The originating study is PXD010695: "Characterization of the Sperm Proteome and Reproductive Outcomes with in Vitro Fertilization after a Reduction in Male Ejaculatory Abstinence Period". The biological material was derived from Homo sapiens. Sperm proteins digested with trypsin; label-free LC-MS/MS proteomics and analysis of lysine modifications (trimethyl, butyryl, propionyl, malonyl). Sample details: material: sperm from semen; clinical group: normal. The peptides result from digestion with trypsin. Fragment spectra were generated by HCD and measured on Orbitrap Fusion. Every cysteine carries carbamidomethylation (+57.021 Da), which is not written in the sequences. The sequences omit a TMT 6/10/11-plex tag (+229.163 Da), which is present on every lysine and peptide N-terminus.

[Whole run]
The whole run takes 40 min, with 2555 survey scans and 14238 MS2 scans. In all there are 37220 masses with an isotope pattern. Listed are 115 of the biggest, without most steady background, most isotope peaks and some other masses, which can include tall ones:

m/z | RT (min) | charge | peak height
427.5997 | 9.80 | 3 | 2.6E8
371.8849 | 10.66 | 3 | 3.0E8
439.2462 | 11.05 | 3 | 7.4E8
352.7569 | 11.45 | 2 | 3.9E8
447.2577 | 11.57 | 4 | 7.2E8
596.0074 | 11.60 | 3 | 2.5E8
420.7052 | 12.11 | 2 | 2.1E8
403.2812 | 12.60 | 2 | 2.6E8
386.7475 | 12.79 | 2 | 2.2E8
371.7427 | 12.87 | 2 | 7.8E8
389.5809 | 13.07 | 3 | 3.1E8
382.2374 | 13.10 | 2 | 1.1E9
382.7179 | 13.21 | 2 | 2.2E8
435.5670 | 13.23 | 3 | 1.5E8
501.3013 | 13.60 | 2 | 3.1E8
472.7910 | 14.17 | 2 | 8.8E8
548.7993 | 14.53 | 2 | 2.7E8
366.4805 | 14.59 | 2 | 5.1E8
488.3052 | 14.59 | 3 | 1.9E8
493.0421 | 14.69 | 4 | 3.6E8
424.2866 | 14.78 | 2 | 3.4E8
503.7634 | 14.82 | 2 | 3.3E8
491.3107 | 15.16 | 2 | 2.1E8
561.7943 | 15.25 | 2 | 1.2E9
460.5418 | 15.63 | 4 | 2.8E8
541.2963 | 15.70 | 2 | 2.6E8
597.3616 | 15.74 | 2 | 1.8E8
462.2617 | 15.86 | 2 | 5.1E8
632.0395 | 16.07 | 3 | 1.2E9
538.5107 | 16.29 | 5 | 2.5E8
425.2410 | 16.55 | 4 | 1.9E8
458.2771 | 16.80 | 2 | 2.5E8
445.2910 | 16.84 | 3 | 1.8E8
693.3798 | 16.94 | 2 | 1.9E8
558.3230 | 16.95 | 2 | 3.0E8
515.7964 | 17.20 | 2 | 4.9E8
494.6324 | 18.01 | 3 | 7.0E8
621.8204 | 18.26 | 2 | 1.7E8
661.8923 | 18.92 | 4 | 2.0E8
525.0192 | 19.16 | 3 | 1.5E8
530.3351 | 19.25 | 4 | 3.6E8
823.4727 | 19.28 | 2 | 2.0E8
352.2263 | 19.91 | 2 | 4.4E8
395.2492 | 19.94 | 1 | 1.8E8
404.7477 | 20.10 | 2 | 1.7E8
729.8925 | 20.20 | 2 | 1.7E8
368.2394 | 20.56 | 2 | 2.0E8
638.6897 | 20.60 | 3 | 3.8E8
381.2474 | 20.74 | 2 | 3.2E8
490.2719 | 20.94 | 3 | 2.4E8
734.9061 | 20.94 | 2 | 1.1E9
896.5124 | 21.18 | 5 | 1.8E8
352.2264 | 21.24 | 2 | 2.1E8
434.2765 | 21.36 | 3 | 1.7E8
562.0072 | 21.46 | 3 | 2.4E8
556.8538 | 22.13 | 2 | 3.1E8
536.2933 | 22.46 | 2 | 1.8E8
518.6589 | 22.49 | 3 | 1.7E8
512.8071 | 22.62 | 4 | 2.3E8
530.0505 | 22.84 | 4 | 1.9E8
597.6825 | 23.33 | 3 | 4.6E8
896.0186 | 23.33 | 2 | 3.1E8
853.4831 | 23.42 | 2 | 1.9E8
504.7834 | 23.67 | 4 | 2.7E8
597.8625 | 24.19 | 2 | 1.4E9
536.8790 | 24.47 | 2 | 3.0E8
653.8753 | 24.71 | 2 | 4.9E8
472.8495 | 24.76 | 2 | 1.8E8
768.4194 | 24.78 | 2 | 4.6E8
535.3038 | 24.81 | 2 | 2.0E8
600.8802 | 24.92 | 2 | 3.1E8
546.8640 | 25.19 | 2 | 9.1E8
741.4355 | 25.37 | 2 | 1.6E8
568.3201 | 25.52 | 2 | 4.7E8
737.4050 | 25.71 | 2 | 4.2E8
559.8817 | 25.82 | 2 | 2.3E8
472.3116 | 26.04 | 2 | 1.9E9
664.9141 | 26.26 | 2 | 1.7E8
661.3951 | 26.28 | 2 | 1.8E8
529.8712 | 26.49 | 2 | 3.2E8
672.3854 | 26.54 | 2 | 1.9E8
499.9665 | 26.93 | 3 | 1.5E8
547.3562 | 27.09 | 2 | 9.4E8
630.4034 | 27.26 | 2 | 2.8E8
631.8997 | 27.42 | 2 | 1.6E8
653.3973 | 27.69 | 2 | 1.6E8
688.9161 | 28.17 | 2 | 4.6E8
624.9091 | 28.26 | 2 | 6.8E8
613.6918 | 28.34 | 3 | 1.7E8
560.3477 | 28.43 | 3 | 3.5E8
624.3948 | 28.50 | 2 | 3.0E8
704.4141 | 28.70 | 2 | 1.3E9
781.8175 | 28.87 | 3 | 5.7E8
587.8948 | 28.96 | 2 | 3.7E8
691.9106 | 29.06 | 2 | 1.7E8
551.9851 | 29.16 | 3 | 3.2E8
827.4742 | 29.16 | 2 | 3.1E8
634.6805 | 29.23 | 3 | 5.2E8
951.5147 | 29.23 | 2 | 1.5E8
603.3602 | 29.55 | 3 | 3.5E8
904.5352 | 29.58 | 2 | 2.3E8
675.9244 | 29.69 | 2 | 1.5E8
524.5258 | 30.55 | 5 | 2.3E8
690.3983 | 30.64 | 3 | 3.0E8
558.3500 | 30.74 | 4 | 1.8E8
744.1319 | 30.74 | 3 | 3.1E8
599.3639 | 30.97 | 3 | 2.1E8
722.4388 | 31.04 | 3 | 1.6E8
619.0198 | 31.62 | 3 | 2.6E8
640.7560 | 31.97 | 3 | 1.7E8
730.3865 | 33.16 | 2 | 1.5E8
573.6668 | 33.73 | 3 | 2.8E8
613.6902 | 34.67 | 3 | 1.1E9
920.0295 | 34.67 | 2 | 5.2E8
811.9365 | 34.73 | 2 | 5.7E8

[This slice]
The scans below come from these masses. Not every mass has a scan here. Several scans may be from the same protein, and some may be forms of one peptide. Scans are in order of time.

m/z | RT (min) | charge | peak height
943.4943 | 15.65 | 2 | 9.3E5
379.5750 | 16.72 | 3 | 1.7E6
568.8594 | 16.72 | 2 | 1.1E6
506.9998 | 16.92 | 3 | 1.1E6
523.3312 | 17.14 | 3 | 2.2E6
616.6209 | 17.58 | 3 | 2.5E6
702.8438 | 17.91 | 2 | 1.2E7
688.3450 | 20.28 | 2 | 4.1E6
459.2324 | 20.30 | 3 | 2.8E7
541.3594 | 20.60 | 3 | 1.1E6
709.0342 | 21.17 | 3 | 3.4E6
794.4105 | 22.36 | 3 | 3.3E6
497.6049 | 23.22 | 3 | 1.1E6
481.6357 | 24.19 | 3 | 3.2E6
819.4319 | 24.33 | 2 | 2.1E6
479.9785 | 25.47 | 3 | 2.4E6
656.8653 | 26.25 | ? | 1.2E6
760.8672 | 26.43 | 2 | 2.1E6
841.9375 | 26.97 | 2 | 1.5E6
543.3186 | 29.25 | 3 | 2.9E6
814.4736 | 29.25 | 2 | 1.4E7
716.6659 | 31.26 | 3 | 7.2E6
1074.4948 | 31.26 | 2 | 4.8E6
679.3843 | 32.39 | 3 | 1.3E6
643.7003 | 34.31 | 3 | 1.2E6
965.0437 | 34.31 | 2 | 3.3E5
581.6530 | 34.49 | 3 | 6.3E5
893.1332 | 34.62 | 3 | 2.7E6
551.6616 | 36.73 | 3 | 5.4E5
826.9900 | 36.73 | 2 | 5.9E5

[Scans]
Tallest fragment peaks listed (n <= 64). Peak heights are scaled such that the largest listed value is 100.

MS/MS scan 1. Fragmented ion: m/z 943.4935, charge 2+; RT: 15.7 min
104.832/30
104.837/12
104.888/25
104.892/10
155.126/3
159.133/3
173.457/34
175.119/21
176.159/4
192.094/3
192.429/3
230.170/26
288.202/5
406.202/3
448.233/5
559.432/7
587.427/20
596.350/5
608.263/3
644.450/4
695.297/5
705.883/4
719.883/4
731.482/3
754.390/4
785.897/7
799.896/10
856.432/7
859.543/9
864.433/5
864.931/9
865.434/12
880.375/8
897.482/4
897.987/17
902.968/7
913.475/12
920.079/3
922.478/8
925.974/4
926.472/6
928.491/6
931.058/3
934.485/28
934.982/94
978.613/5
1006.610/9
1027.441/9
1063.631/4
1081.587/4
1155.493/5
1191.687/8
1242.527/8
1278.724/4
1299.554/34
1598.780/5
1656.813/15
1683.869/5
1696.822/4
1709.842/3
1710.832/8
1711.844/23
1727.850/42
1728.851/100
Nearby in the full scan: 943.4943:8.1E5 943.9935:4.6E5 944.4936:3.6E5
Putative peptide: KGSQFGQSCCLR 99%
Identified fragments:
mz,ion
175.12,y1
230.17,whole tag
288.20,y2
448.23,y3
559.43,a1
587.43,b1
596.35,b7²⁺
608.26,y4
644.45,b2
695.30,y5
719.88,b9²⁺
731.48,b3
799.90,b10²⁺
856.43,b11²⁺
859.54,b4
880.38,y7
934.49,precursor-H2O²⁺
934.98,precursor-NH3²⁺
978.61,a5
1006.61,b5
1027.44,y8
1063.63,b6
1155.49,y9
1191.69,b7
1242.53,y10
1278.72,b8
1299.55,y11
1598.78,b10
1683.87,a11
1711.84,b11

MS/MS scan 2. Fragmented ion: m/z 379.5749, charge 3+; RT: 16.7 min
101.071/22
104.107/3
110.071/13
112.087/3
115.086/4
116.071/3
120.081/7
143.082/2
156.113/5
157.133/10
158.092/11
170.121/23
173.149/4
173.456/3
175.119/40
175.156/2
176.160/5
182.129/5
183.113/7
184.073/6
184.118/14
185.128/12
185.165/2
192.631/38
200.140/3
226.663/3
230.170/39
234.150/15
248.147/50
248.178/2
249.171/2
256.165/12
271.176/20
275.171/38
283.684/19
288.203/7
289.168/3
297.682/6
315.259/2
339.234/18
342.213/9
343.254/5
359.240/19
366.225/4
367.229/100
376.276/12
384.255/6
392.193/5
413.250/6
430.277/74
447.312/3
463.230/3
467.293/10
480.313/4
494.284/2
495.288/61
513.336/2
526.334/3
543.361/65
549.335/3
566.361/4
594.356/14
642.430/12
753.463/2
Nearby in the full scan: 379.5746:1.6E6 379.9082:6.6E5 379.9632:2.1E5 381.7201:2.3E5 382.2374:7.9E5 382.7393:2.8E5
Putative peptide: HQVLAALR 99%
Identified fragments:
mz,ion
101.07,imm. Q
110.07,imm. H
112.09,imm. R-NH3
115.09,internal-AA-CO
143.08,internal-AA
157.13,internal-LA-CO
158.09,y1-NH3
175.12,y1
184.12,b1²⁺
185.13,internal-LA
230.17,whole tag
248.15,b2²⁺
256.17,internal-LAA
271.18,y2-NH3
288.20,y2
289.17,b3-NH3²⁺
297.68,b3²⁺
339.23,a1
342.21,y3-NH3
359.24,y3
367.23,b1
413.25,y4-NH3
430.28,y4
467.29,a2
495.29,b2
526.33,y5-NH3
543.36,y5
566.36,a3
594.36,b3
642.43,y6
753.46,y7-NH3

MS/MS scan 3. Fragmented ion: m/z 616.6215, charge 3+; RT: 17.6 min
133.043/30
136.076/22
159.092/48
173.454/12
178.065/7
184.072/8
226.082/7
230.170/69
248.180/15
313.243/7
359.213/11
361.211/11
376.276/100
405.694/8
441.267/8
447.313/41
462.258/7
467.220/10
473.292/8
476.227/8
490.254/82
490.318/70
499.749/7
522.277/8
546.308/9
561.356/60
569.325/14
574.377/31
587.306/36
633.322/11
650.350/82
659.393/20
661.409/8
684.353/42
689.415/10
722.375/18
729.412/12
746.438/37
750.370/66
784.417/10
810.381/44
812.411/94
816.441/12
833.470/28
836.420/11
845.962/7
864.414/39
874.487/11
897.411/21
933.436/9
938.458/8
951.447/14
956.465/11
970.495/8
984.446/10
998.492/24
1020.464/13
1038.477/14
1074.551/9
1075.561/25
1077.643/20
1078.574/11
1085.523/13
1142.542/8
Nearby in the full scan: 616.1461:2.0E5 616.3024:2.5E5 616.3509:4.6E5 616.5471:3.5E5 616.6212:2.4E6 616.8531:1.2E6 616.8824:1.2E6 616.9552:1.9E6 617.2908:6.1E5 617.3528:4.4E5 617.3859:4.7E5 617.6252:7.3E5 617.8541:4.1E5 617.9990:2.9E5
Putative peptide: MEPYNSSCCNK 99%
Identified fragments:
mz,ion
133.04,imm. C(cam)
136.08,imm. Y
230.17,whole tag
361.21,b1
376.28,y1
405.69,y4²⁺
462.26,a2
473.29,y2-NH3
490.25,b2
490.32,y2
587.31,b3
633.32,y3-NH3
650.35,y3
722.38,a4
750.37,b4
810.38,y4
836.42,a5
864.41,b5
897.41,y5
933.44,b6-H2O
951.45,b6
984.45,y6
1020.46,b7-H2O
1038.48,b7

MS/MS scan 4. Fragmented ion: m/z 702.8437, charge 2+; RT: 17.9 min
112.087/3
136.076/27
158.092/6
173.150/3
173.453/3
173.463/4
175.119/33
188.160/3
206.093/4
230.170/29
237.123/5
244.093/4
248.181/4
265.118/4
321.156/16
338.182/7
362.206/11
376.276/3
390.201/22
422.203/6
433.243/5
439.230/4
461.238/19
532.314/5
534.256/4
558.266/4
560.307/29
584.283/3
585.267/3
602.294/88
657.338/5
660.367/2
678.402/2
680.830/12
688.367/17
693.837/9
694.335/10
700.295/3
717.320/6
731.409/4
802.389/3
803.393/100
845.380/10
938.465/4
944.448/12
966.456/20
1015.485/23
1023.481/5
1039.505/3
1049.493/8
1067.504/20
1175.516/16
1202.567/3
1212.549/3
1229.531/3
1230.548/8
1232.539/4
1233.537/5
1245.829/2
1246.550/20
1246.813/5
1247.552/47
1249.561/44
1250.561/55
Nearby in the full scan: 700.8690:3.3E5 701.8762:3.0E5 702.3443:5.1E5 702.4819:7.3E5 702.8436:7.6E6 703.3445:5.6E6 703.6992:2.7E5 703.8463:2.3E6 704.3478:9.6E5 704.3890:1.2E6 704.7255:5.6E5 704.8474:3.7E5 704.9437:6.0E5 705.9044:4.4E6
Putative peptide: CAVQDYTYR 99%
Identified fragments:
mz,ion
112.09,imm. R-NH3
136.08,imm. Y
158.09,y1-NH3
175.12,y1
230.17,whole tag
237.12,internal-YT-CO
244.09,internal-QD
265.12,internal-YT
321.16,y2-NH3
338.18,y2
362.21,a1
390.20,b1
422.20,y3-NH3
433.24,a2
439.23,y3
461.24,b2
532.31,a3
560.31,b3
584.28,y4-H2O
585.27,y4-NH3
602.29,y4
660.37,a4
688.37,b4
693.84,precursor-H2O²⁺
694.34,precursor-NH3²⁺
700.30,y5-NH3
717.32,y5
803.39,b5
845.38,y6
938.47,a6
944.45,y7
966.46,b6
1015.49,y8
1039.51,a7
1049.49,b7-H2O
1067.50,b7
1212.55,b8-H2O

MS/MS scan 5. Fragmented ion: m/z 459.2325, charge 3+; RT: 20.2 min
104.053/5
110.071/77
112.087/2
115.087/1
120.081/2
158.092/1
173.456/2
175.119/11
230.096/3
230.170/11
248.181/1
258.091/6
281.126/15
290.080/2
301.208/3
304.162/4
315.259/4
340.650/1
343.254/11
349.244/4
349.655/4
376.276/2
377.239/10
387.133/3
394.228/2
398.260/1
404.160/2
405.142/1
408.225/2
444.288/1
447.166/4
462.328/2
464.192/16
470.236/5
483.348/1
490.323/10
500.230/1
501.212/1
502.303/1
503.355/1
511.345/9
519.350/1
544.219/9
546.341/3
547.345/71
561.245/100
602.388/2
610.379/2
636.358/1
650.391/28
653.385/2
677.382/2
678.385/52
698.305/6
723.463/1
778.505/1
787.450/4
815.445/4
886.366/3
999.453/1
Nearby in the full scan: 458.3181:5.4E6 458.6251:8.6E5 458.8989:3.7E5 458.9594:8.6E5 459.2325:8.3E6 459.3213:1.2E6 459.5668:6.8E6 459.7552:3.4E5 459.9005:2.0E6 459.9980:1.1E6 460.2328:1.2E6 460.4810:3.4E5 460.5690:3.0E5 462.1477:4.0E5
Putative peptide: FLGMHPCER 99%
Identified fragments:
mz,ion
104.05,imm. M
110.07,imm. H
112.09,imm. R-NH3
120.08,imm. F
158.09,y1-NH3
175.12,y1
230.10,internal-PC-CO
230.17,whole tag
258.09,internal-PC
281.13,y4²⁺
290.08,internal-CE
304.16,y2
340.65,y5-H2O²⁺
349.24,a1
349.66,y5²⁺
377.24,b1
387.13,internal-PCE
408.23,b5²⁺
447.17,y3-NH3
462.33,a2
464.19,y3
490.32,b2
500.23,y8²⁺
519.35,a3
544.22,y4-NH3
547.35,b3
561.25,y4
650.39,a4
678.39,b4
698.31,y5
787.45,a5
815.45,b5
886.37,y7
999.45,y8

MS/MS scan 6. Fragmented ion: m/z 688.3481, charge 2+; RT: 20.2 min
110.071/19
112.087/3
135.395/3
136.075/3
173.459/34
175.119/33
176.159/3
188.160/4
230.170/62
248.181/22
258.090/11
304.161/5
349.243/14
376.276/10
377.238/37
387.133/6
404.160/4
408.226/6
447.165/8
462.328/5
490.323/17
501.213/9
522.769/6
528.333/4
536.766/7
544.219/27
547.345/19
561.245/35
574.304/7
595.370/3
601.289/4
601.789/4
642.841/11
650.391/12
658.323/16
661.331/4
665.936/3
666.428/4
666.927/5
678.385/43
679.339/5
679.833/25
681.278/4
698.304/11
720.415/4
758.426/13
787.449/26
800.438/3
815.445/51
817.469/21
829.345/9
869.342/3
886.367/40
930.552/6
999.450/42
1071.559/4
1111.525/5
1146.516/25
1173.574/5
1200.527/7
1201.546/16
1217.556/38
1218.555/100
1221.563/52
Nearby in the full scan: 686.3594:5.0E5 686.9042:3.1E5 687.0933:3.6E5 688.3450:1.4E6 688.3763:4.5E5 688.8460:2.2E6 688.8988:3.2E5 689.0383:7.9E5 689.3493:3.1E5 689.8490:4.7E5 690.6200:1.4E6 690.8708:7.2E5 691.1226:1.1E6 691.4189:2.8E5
The same neutral mass as scan 5, at another charge and at about the same time. The peaks in common include that scan's b5, b5²⁺, y1, y2, y4, y5, y7 and y8.
Putative peptide: FLGMHPCER 99%
Identified fragments:
mz,ion
110.07,imm. H
112.09,imm. R-NH3
175.12,y1
230.17,whole tag
258.09,internal-PC
304.16,y2
349.24,a1
377.24,b1
387.13,internal-PCE
408.23,b5²⁺
447.17,y3-NH3
462.33,a2
490.32,b2
536.77,b7²⁺
544.22,y4-NH3
547.35,b3
561.25,y4
601.29,b8²⁺
601.79,b8²⁺ iso1
650.39,a4
678.39,b4
679.34,precursor-H2O²⁺
679.83,precursor-NH3²⁺
681.28,y5-NH3
698.30,y5
787.45,a5
815.45,b5
829.35,y6
869.34,y7-NH3
886.37,y7
999.45,y8

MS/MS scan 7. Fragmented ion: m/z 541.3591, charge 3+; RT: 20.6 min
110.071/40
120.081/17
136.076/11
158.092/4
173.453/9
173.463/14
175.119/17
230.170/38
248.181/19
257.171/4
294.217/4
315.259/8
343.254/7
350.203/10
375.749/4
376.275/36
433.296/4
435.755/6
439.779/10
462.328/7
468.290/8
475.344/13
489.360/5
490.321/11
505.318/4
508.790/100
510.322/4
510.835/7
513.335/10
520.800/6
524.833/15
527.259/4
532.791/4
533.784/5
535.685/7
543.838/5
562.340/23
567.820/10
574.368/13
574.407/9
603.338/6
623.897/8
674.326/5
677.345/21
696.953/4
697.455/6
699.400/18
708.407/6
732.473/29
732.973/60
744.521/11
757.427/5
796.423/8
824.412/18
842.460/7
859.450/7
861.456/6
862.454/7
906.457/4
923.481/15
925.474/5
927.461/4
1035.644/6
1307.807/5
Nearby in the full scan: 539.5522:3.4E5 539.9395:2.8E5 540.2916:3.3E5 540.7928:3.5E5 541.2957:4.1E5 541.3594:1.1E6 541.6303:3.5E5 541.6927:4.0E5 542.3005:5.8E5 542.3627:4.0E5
Putative peptide: KYQGLVVK 99%
Identified fragments:
mz,ion
136.08,imm. Y
230.17,whole tag
294.22,b1²⁺
375.75,b2²⁺
376.28,y1
439.78,b3²⁺
468.29,b4²⁺
475.34,y2
524.83,b5²⁺
535.69,precursor-NH3³⁺
574.37,b6²⁺
574.41,y3
623.90,b7²⁺
732.47,b2-H2O
744.52,y5
1035.64,y7
Looks chimeric with: FEGNFVHGEK, 3+, precursor 541.30. Ions: y2 505.32, y3 562.34, b4 677.35, y4 699.40, b5 824.41, b6 923.48

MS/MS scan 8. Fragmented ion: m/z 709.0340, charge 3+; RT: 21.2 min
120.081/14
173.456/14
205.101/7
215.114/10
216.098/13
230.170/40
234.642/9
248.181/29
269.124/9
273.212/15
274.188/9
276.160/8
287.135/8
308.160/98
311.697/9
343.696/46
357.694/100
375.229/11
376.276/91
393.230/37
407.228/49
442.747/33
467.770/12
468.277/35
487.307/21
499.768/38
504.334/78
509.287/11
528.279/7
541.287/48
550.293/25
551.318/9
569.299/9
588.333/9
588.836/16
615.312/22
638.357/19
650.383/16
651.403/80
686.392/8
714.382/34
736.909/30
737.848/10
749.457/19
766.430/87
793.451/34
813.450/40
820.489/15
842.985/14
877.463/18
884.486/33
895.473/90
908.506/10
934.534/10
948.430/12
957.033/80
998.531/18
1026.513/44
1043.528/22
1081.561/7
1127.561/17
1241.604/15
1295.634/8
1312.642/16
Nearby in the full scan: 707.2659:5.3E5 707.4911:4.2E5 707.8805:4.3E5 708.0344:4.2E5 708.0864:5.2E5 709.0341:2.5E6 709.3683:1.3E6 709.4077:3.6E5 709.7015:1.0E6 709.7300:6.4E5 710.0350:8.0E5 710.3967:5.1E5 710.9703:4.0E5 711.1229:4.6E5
Putative peptide: THM(+15.99)VVANTMEDFQK 99%
Identified fragments:
mz,ion
120.08,imm. F
216.10,internal-NT
230.17,whole tag
234.64,b2²⁺
269.12,internal-ANT-H2O
287.14,internal-ANT
308.16,b3²⁺
357.69,b4²⁺
376.28,y1
407.23,b5²⁺
442.75,b6²⁺
468.28,b2
487.31,y2-NH3
499.77,b7²⁺
504.33,y2
541.29,b8-H2O²⁺
550.29,b8²⁺
551.32,b3-CH4SO
615.31,b3
650.38,b4-CH4SO
651.40,y3
714.38,b4
737.85,b11²⁺
766.43,y4
813.45,b5
820.49,b6-CH4SO
877.46,y5-H2O
884.49,b6
895.47,y5
934.53,b7-CH4SO
998.53,b7
1026.51,y6
1081.56,b8-H2O
1127.56,y7
1241.60,y8
1312.64,y9

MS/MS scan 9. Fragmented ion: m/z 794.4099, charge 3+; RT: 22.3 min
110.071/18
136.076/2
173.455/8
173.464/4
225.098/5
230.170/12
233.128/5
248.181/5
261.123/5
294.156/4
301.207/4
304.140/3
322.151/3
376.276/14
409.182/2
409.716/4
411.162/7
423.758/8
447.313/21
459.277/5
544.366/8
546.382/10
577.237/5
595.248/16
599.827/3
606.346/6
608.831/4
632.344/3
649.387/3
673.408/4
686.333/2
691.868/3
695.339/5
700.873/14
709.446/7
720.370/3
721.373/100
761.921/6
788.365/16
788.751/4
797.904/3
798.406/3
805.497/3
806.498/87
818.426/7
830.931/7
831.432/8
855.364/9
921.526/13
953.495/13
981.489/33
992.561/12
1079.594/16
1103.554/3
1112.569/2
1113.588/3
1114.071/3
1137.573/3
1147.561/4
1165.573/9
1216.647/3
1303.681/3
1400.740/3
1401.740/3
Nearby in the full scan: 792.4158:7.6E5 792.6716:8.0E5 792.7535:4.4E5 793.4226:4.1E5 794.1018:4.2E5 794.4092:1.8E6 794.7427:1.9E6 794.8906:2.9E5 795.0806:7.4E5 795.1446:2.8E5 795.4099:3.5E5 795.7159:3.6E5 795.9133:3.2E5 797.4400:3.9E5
Putative peptide: AGTFDPYPSHSADPYVAK 99%
Identified fragments:
mz,ion
110.07,imm. H
136.08,imm. Y
225.10,internal-SH
230.17,whole tag
233.13,internal-PY-CO
261.12,internal-PY
301.21,b1
304.14,internal-PSH-H2O
322.15,internal-PSH
376.28,y1
409.18,internal-PSHS
411.16,internal-HSAD
447.31,y2
459.28,b3
546.38,y3
595.25,internal-PSHSAD
599.83,y9-H2O²⁺
606.35,b4
608.83,y9²⁺
686.33,b11-H2O²⁺
691.87,y11-H2O²⁺
695.34,b11²⁺
700.87,y11²⁺
709.45,y4
721.37,b5
788.37,b13²⁺
806.50,y5
818.43,b6
830.93,y13²⁺
831.43,y13²⁺ iso1
921.53,y6
953.50,a7
981.49,b7
992.56,y7
1079.59,y8
1137.57,a9
1147.56,b9-H2O
1165.57,b9
1216.65,y9
1303.68,y10
1400.74,y11
1401.74,y11 iso1

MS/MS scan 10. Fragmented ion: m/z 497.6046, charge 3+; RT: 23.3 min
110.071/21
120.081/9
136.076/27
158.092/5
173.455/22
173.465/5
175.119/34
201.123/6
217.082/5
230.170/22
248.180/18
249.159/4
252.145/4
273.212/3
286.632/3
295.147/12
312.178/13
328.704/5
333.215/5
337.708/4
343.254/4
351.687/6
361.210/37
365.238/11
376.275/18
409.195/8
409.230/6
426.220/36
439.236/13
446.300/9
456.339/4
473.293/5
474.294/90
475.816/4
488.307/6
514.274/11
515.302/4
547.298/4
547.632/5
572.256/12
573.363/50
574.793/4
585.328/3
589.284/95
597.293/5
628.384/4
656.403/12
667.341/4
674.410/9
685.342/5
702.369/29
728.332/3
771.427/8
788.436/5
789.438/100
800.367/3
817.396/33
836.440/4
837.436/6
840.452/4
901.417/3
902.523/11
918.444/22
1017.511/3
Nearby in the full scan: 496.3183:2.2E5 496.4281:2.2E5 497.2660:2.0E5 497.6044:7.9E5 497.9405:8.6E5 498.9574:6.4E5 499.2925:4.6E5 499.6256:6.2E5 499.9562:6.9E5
Putative peptide: MIVTDIYNHR 99%
Identified fragments:
mz,ion
110.07,imm. H
136.08,imm. Y
158.09,y1-NH3
175.12,y1
201.12,internal-VT
217.08,internal-TD
230.17,whole tag
286.63,y4-NH3²⁺
295.15,y4²⁺
312.18,y2
333.22,a1
351.69,y5²⁺
361.21,b1
426.22,y3
446.30,a2
474.29,b2
572.26,y4-NH3
573.36,b3
589.28,y4
656.40,b4-H2O
674.41,b4
685.34,y5-NH3
702.37,y5
771.43,b5-H2O
789.44,b5
800.37,y6-NH3
817.40,y6
901.42,y7-NH3
902.52,b6
918.44,y7
1017.51,y8

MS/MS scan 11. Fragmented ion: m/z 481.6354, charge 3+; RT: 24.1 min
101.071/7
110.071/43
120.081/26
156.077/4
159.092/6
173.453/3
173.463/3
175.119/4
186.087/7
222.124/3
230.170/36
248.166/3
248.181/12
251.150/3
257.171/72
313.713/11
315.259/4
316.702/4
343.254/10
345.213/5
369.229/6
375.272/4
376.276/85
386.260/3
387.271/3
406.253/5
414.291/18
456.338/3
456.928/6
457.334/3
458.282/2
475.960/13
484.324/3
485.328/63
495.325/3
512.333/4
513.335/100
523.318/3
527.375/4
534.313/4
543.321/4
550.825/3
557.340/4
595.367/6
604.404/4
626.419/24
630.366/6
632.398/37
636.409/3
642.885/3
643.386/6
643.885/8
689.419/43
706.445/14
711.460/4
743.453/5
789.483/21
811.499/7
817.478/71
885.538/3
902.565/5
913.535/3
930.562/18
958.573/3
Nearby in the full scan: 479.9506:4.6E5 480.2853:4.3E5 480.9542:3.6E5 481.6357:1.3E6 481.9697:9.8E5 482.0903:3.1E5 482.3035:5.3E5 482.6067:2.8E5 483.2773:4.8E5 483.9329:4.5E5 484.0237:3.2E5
Putative peptide: LAAFGQLHK 99%
Identified fragments:
mz,ion
101.07,imm. Q
110.07,imm. H
120.08,imm. F
186.09,internal-GQ
230.17,whole tag
251.15,internal-LH
257.17,y2²⁺
313.71,y3²⁺
315.26,a1
343.25,b1
369.23,y4-NH3²⁺
376.28,y1
406.25,y5²⁺
414.29,b2
457.33,a3
475.96,precursor-NH3³⁺
485.33,b3
495.33,y2-H2O
513.34,y2
534.31,b8²⁺
550.83,y8²⁺
604.40,a4
626.42,y3
632.40,b4
689.42,b5
789.48,a6
811.50,y5
817.48,b6
902.57,a7
913.54,b7-NH3
930.56,b7
958.57,y6

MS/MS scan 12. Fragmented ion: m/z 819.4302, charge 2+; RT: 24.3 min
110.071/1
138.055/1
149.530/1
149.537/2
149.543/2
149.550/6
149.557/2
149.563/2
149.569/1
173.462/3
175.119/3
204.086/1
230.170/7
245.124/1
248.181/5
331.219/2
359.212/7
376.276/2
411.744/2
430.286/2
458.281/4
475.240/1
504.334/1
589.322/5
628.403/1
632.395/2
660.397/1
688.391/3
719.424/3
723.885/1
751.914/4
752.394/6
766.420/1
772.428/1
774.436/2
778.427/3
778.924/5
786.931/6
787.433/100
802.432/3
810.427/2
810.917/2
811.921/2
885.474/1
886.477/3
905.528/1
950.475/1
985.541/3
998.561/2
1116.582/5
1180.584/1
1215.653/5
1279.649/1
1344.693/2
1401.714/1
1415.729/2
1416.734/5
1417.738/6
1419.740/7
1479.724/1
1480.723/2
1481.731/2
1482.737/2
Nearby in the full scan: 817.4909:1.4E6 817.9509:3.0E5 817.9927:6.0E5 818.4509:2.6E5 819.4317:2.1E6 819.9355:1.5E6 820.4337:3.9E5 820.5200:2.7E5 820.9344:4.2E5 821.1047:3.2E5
Putative peptide: EVMVNM(+15.99)LNSLSR 90%
Identified fragments:
mz,ion
175.12,y1
230.17,whole tag
245.12,y2-NH3
331.22,a1
359.21,b1
430.29,a2
458.28,b2
589.32,b3
660.40,a4
688.39,b4
772.43,y7-CH4SO
774.44,a5
787.43,precursor-CH4SO²⁺
802.43,b5
810.43,precursor-H2O²⁺
810.92,precursor-NH3²⁺
885.47,b6-CH4SO
886.48,y8-CH4SO
950.48,y8
985.54,y9-CH4SO
998.56,b7-CH4SO
1116.58,y10-CH4SO
1180.58,y10
1215.65,y11-CH4SO
1279.65,y11

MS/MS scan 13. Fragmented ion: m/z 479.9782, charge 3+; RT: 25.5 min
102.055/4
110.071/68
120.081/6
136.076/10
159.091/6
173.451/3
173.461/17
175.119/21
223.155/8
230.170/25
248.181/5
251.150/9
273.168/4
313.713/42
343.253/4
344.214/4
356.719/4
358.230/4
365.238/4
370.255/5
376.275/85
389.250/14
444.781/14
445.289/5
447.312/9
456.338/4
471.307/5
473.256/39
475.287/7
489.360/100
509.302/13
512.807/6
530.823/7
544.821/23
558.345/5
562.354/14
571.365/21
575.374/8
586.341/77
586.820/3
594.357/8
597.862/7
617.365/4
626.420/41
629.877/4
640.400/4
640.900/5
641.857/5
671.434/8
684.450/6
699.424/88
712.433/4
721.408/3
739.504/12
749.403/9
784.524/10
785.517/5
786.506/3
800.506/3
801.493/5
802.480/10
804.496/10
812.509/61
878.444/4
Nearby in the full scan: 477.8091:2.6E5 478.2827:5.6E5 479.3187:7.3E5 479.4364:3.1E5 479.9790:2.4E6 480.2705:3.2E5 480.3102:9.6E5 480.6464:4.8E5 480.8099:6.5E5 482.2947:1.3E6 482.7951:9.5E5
Putative peptide: NELLLHLK 99%
Identified fragments:
mz,ion
102.06,imm. E
110.07,imm. H
223.16,internal-LH-CO
230.17,whole tag
251.15,internal-LH
313.71,y3²⁺
344.21,b1
370.26,y4²⁺
376.28,y1
473.26,b2
475.29,b6²⁺
489.36,y2
558.35,a3
586.34,b3
626.42,y3
671.43,a4
699.42,b4
739.50,y4
812.51,b5

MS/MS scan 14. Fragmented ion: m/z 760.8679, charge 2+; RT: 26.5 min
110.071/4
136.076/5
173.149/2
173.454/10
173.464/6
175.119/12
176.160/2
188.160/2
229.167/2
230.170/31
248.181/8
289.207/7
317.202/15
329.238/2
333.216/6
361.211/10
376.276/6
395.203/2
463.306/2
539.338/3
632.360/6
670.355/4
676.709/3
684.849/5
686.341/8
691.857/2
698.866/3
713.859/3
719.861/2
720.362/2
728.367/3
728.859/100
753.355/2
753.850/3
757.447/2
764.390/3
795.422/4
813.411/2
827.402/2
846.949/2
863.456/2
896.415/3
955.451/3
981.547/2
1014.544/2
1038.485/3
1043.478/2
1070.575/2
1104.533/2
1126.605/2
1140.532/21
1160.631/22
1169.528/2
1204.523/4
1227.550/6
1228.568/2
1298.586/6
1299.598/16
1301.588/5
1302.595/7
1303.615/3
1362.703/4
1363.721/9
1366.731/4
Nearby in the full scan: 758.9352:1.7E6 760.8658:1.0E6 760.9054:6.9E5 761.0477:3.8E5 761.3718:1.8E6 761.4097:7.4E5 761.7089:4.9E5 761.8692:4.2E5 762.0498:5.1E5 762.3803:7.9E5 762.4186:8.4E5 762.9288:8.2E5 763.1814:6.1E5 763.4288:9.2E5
Putative peptide: SPFAYCM(+15.99)MIR 50%; or SPFAYCMM(+15.99)IR 40%
These differ only in where the modification sits.
Identified fragments (top candidate):
mz,ion
136.08,imm. Y
175.12,y1
230.17,whole tag
289.21,a1
317.20,b1
632.36,b4
795.42,b5
896.42,y7-CH4SO
955.45,b6
1038.49,b7-CH4SO
1043.48,y8-CH4SO
1140.53,y9-CH4SO
1169.53,b8-CH4SO
1204.52,y9

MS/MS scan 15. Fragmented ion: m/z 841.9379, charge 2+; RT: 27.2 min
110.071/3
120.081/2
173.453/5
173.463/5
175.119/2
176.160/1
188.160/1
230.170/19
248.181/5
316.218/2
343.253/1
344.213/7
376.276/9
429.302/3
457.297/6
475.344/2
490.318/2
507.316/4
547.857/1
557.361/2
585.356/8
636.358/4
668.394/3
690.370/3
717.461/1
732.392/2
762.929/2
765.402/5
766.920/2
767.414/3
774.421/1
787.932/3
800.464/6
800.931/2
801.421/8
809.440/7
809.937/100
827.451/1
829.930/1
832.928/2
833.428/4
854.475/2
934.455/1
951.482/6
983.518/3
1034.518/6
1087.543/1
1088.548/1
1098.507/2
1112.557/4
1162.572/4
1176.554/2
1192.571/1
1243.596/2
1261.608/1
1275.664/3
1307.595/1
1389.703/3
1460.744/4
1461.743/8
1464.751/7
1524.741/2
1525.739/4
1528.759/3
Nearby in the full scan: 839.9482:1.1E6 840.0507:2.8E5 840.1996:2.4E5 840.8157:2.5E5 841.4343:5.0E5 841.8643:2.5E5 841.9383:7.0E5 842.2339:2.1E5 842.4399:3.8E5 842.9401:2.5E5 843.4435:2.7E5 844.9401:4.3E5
Putative peptide: NLQM(+15.99)WEEMK 99%
Identified fragments:
mz,ion
230.17,whole tag
316.22,a1
344.21,b1
376.28,y1
429.30,a2
457.30,b2
507.32,y2
557.36,a3
585.36,b3
636.36,y3
668.39,b4-CH4SO
732.39,b4
765.40,y4
809.94,precursor-CH4SO²⁺
832.93,precursor-H2O²⁺
833.43,precursor-NH3²⁺
854.48,b5-CH4SO
934.46,y5-NH3
951.48,y5
983.52,b6-CH4SO
1034.52,y6-CH4SO
1098.51,y6
1112.56,b7-CH4SO
1162.57,y7-CH4SO
1176.55,b7
1243.60,b8-CH4SO
1275.66,y8-CH4SO
1307.60,b8

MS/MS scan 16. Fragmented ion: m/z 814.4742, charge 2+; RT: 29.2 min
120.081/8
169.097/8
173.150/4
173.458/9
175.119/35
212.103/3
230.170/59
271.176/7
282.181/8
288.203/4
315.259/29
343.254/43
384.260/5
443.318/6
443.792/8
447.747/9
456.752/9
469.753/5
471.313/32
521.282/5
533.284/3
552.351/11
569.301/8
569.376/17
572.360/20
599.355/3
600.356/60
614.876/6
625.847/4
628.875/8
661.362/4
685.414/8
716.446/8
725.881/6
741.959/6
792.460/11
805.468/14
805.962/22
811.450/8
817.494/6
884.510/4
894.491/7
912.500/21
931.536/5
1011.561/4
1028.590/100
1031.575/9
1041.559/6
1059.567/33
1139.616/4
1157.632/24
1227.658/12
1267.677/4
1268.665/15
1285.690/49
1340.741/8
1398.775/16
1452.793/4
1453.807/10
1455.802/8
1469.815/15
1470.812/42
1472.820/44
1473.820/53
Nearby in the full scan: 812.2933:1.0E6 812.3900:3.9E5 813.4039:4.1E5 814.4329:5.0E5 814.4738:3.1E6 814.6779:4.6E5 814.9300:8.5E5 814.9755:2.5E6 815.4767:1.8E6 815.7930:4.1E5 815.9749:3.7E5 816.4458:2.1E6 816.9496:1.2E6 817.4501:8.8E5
Putative peptide: IQEPNTFPAILR 99%
Identified fragments:
mz,ion
120.08,imm. F
169.10,internal-PA
175.12,y1
212.10,internal-PN
230.17,whole tag
271.18,y2-NH3
282.18,internal-PAI
288.20,y2
315.26,a1
343.25,b1
384.26,y3-NH3
443.32,a2
471.31,b2
552.35,y5-NH3
569.38,y5
572.36,a3
600.36,b3
716.45,y6
805.47,precursor-H2O²⁺
805.96,precursor-NH3²⁺
811.45,b5
817.49,y7
884.51,a6
894.49,b6-H2O
912.50,b6
931.54,y8
1011.56,y9-NH3
1028.59,y9
1031.58,a7
1041.56,b7-H2O
1059.57,b7
1157.63,y10
1227.66,b9
1267.68,y11-H2O
1268.67,y11-NH3
1285.69,y11
1340.74,b10

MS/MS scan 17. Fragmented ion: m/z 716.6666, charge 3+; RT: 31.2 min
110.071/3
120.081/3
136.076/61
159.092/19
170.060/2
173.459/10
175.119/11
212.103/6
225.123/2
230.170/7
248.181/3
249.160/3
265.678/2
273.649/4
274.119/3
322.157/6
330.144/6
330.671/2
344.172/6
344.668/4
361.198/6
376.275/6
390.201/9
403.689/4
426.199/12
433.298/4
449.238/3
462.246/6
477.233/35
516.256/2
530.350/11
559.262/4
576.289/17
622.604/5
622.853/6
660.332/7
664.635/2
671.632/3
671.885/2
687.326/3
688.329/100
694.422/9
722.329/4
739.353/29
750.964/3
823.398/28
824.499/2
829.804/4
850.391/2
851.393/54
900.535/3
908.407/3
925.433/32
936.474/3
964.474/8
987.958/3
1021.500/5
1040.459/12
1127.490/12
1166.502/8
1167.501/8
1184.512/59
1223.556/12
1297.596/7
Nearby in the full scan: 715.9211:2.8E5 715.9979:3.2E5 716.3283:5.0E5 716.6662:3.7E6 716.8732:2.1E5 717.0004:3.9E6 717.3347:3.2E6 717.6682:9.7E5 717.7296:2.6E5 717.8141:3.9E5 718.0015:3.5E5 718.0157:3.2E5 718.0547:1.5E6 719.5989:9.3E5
Putative peptide: CSPNYLGSDWYNTWR 99%
Identified fragments:
mz,ion
136.08,imm. Y
159.09,imm. W
175.12,y1
212.10,internal-PN
230.17,whole tag
344.17,y2-NH3
361.20,y2
390.20,b1
449.24,a2
462.25,y3
477.23,b2
559.26,y4-NH3
576.29,y4
660.33,a4
688.33,b4
722.33,y5-NH3
739.35,y5
823.40,a5
851.39,b5
908.41,y6-NH3
925.43,y6
964.47,b6
1021.50,b7
1040.46,y7
1127.49,y8
1166.50,y9-H2O
1167.50,y9-H2O iso1
1184.51,y9
1223.56,b9
1297.60,y10

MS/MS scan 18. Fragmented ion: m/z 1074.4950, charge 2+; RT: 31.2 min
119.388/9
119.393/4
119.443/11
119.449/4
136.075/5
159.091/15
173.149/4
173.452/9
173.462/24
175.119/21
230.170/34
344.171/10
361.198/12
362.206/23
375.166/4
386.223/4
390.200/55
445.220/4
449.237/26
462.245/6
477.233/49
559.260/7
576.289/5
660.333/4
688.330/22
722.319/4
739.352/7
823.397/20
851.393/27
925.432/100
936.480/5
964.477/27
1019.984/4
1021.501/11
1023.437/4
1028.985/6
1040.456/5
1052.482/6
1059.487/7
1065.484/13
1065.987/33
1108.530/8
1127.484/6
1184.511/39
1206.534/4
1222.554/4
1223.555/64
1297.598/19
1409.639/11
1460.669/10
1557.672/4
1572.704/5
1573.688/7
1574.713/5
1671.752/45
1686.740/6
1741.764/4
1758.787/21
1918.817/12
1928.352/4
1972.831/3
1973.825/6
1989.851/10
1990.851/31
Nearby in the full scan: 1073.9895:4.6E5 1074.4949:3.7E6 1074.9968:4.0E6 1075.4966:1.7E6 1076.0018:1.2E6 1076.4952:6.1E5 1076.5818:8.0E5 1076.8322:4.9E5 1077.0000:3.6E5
The same neutral mass as scan 17, at another charge and at about the same time. Shared peaks include scan 17's y3, y4, y5, y6, y7, y8, y9 and y10.
Putative peptide: CSPNYLGSDWYNTWR 99%
Identified fragments:
mz,ion
136.08,imm. Y
159.09,imm. W
175.12,y1
230.17,whole tag
344.17,y2-NH3
361.20,y2
362.21,a1
375.17,internal-PNY
390.20,b1
445.22,y3-NH3
449.24,a2
462.25,y3
477.23,b2
559.26,y4-NH3
576.29,y4
660.33,a4
688.33,b4
722.32,y5-NH3
739.35,y5
823.40,a5
851.39,b5
925.43,y6
936.48,a6
964.48,b6
1021.50,b7
1023.44,y7-NH3
1040.46,y7
1065.48,precursor-H2O²⁺
1065.99,precursor-NH3²⁺
1108.53,b8
1127.48,y8
1184.51,y9
1206.53,b9-NH3
1223.56,b9
1297.60,y10
1409.64,b10
1460.67,y11
1557.67,y12-NH3
1572.70,b11
1574.71,y12
1671.75,y13
1686.74,b12
1741.76,y14-NH3
1758.79,y14

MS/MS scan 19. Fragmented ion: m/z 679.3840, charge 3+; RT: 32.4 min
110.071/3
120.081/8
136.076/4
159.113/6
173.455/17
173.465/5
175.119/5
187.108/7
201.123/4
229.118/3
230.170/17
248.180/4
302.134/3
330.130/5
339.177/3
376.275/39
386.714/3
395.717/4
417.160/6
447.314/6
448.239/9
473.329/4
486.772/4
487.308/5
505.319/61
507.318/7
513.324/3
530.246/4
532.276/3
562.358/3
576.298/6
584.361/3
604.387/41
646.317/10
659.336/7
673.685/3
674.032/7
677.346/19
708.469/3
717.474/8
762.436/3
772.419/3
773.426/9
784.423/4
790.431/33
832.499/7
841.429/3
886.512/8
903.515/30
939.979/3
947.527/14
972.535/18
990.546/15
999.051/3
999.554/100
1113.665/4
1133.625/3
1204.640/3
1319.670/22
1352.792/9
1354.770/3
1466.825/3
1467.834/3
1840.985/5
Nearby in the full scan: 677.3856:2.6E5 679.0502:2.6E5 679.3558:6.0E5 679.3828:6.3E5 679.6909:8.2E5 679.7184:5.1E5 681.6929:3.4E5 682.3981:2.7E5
Putative peptide: W(+31.99)QTLLSVDDLVEK 90%
Identified fragments:
mz,ion
159.11,internal-SV-CO
187.11,internal-SV
201.12,internal-LS
229.12,internal-DL
230.17,whole tag
302.13,internal-SVD
330.13,internal-VDD
376.28,y1
417.16,internal-SVDD
448.24,b1
487.31,y2-H2O
505.32,y2
576.30,b2
604.39,y3
659.34,b3-H2O
677.35,b3
717.47,y4
762.44,a4
772.42,b4-H2O
790.43,b4
832.50,y5
903.52,b5
947.53,y6
972.54,b6-H2O
990.55,b6
1133.63,y8
1204.64,b8
1319.67,b9

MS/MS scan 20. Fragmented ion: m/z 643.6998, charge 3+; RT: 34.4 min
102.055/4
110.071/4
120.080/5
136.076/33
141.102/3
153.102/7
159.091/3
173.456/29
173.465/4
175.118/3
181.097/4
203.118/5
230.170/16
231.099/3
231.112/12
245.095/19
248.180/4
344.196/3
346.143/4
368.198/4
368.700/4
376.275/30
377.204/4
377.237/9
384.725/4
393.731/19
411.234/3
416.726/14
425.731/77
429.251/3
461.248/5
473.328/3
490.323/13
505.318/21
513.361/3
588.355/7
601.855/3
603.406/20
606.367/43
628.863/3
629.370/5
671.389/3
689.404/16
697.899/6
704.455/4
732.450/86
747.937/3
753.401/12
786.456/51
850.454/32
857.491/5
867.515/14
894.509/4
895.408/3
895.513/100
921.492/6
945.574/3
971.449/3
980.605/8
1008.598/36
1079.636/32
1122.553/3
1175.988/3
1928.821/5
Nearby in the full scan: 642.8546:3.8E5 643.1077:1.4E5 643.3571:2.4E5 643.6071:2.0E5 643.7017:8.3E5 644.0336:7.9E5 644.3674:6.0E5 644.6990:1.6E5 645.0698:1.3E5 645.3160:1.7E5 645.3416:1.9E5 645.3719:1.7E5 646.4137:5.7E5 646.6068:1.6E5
Putative peptide: FLLEYIAPM(+15.99)TEK 99%
Identified fragments:
mz,ion
102.06,imm. E
120.08,imm. F
136.08,imm. Y
230.17,whole tag
231.10,internal-TE
245.10,internal-PM(+15.99)
346.14,internal-PM(+15.99)T
368.20,y4-H2O²⁺
376.28,y1
377.20,y4²⁺
377.24,b1
393.73,y5-CH4SO²⁺
416.73,y5-H2O²⁺
425.73,y5²⁺
429.25,y6-CH4SO²⁺
461.25,y6²⁺
490.32,b2
505.32,y2
588.36,y3-H2O
603.41,b3
606.37,y3
689.40,y4-CH4SO
704.46,a4
732.45,b4
753.40,y4
786.46,y5-CH4SO
850.45,y5
857.49,y6-CH4SO
867.52,a5
895.51,b5
921.49,y6
980.61,a6
1008.60,b6
1079.64,b7

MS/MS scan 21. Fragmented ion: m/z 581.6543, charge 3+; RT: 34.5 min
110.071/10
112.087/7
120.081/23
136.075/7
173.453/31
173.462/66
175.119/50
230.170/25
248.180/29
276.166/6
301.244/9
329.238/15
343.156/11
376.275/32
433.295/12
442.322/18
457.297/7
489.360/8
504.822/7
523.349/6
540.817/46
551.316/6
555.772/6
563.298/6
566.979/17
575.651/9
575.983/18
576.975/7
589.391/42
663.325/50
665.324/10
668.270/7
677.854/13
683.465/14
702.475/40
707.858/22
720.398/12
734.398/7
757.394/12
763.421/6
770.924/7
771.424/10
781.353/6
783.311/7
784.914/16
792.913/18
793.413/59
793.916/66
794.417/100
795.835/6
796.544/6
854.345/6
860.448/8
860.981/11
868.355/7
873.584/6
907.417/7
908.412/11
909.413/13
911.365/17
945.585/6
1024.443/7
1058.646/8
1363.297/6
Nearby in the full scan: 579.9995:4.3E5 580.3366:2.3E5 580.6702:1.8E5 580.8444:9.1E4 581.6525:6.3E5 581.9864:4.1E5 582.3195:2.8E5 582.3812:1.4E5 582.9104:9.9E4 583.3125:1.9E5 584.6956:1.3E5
Putative peptide: VLFLLGADGGCITR with a sodium ion in place of a proton (+21.982 Da) (unlocalised) 90%
Identified fragments:
mz,ion
112.09,imm. R-NH3
120.08,imm. F
175.12,y1
230.17,whole tag
276.17,y2
301.24,a1
329.24,b1
442.32,b2
575.65,precursor-H2O³⁺
589.39,b3
663.33,y6
702.48,b4
707.86,y13²⁺
783.31,y7-NH3
854.35,y8-NH3
911.37,y9-NH3
1024.44,y10-NH3

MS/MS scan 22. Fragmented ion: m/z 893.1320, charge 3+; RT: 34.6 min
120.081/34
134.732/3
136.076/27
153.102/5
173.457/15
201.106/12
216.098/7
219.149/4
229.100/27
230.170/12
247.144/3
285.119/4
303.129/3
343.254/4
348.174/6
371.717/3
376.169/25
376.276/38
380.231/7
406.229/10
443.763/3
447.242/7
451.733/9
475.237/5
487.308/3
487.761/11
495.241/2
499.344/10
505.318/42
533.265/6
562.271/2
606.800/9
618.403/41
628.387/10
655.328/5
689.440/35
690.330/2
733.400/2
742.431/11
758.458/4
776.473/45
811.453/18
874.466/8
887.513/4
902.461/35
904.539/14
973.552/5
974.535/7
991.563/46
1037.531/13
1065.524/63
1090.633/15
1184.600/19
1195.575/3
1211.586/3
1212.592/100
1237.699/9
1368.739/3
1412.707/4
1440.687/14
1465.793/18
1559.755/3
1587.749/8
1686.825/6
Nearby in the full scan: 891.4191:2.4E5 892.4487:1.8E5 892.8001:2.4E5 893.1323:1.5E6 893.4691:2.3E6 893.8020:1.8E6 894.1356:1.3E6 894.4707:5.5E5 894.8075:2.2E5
Putative peptide: LGVENCYFPMFVSQSALEK 99%
Identified fragments:
mz,ion
120.08,imm. F
136.08,imm. Y
201.11,internal-PM-CO
216.10,internal-SQ
219.15,internal-FV-CO
229.10,internal-PM
230.17,whole tag
247.14,internal-FV
285.12,internal-SQS-H2O
303.13,internal-SQS
343.25,b1
376.17,internal-FPM
376.28,y1
443.76,y6-H2O²⁺
475.24,internal-PMFV
487.31,y2-H2O
499.34,b3
505.32,y2
562.27,internal-PMFVS
618.40,y3
628.39,b4
689.44,y4
690.33,internal-PMFVSQ
733.40,y11²⁺
742.43,b5
758.46,y5-H2O
776.47,y5
874.47,a6
902.46,b6
904.54,y6
973.55,y7-H2O
974.54,y7-NH3
991.56,y7
1037.53,a7
1065.52,b7
1090.63,y8
1184.60,a8
1195.58,b8-NH3
1212.59,b8
1237.70,y9
1368.74,y10
1440.69,b10
1465.79,y11
1559.76,a11
1587.75,b11
1686.83,b12

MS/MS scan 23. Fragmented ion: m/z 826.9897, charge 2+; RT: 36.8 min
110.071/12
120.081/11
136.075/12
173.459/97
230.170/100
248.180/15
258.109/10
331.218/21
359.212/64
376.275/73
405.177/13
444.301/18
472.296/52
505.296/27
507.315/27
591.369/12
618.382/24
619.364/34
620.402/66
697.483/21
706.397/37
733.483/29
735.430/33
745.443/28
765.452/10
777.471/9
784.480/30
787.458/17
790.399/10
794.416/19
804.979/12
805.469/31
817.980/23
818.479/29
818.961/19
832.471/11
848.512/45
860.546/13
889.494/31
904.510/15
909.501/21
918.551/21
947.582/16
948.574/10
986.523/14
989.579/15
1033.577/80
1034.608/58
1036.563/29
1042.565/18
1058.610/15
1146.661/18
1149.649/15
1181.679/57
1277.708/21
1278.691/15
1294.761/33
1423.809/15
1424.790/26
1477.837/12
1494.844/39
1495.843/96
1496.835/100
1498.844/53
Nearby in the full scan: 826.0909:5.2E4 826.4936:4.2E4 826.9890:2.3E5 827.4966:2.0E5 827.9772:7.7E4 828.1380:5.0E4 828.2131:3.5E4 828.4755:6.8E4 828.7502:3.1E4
Putative peptide: EIFSVLDLMK 99%
Identified fragments:
mz,ion
120.08,imm. F
230.17,whole tag
331.22,a1
359.21,b1
376.28,y1
444.30,a2
472.30,b2
507.32,y2
591.37,a3
619.36,b3
620.40,y3
706.40,b4
735.43,y4
777.47,a5
787.46,b5-H2O
805.47,b5
817.98,precursor-H2O²⁺
818.48,precursor-NH3²⁺
848.51,y5
918.55,b6
947.58,y6
1033.58,b7
1034.61,y7
1146.66,b8
1181.68,y8
1277.71,b9
1294.76,y9
Looks chimeric with: FQLFGSPSGQK, 2+, precursor 827.47. Ions: b2 505.30, b3 618.38, y5 745.44, b4 765.45, y6 832.47, y7 889.49, b6 909.50, y8 1036.56, y9 1149.65

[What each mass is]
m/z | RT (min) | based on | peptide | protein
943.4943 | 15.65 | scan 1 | KGSQFGQSCCLR | EPRS1
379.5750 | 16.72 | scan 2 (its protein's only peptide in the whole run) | HQVLAALR | RMC1 (rests on one peptide)
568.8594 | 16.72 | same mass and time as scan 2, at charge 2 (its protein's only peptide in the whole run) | HQVLAALR | RMC1 (rests on one peptide)
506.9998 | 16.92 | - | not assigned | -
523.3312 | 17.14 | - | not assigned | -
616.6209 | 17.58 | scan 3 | MEPYNSSCCNK | SPMIP6
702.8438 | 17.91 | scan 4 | CAVQDYTYR | SPMIP6
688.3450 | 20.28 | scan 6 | FLGMHPCER | COPG1
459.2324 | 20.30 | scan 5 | FLGMHPCER | COPG1
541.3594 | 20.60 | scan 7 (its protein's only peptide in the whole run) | KYQGLVVK | UFL1 (or a close relative) (rests on one peptide)
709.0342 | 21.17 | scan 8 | THM(+15.99)VVANTMEDFQK | EPRS1
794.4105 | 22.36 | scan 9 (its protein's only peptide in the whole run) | AGTFDPYPSHSADPYVAK | CFAP96 (rests on one peptide)
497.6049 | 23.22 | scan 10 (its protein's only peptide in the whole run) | MIVTDIYNHR | USP15 (rests on one peptide)
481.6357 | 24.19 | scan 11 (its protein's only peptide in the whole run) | LAAFGQLHK | ILF3 (rests on one peptide)
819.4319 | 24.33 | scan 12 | EVMVNM(+15.99)LNSLSR | SPMIP6
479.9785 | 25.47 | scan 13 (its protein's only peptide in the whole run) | NELLLHLK | RASSF2 (rests on one peptide)
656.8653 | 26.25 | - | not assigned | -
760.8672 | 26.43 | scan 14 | SPFAYCM(+15.99)MIR (site uncertain) | COPG1
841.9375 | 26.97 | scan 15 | NLQM(+15.99)WEEMK | EPRS1
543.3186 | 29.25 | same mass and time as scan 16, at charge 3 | IQEPNTFPAILR | GNS
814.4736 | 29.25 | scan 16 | IQEPNTFPAILR | GNS
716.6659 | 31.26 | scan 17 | CSPNYLGSDWYNTWR | SPMIP6
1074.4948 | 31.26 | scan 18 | CSPNYLGSDWYNTWR | SPMIP6
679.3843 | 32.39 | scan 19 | W(+31.99)QTLLSVDDLVEK | GNS
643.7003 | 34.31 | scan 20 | FLLEYIAPM(+15.99)TEK | PLOD1
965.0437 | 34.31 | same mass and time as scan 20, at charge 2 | FLLEYIAPM(+15.99)TEK | PLOD1
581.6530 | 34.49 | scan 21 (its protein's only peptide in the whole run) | VLFLLGADGGCITR with a sodium ion in place of a proton (+21.982 Da); the site is not settled | NDUFS1 (rests on one peptide)
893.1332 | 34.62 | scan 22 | LGVENCYFPMFVSQSALEK | EPRS1
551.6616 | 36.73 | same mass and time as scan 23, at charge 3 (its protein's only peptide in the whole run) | EIFSVLDLMK | TCP11L1 (rests on one peptide)
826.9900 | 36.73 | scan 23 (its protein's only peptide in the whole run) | EIFSVLDLMK | TCP11L1 (rests on one peptide)

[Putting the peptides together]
- Scans 1, 8, 15 and 22: 4 peptides of Bifunctional glutamate/proline--tRNA ligase (EPRS1, P07814). These scans cover residues 319-339, 1071-1089 and 1422-1435 of its 1512 residues.
- Scans 3, 4, 12, 17 and 18: 4 peptides of Sperm microtubule inner protein 6 (SPMIP6, Q8NCR6). These scans cover residues 66-74, 97-122 and 160-171 of its 262 residues.
- Scans 5, 6 and 14: 2 peptides of Coatomer subunit gamma-1 (COPG1, Q9Y678). These scans cover residues 225-234 and 807-815 of its 874 residues.
- Scans 16 and 19: 2 peptides of N-acetylglucosamine-6-sulfatase (GNS, P15586). These scans cover residues 126-137 and 293-305 of its 552 residues.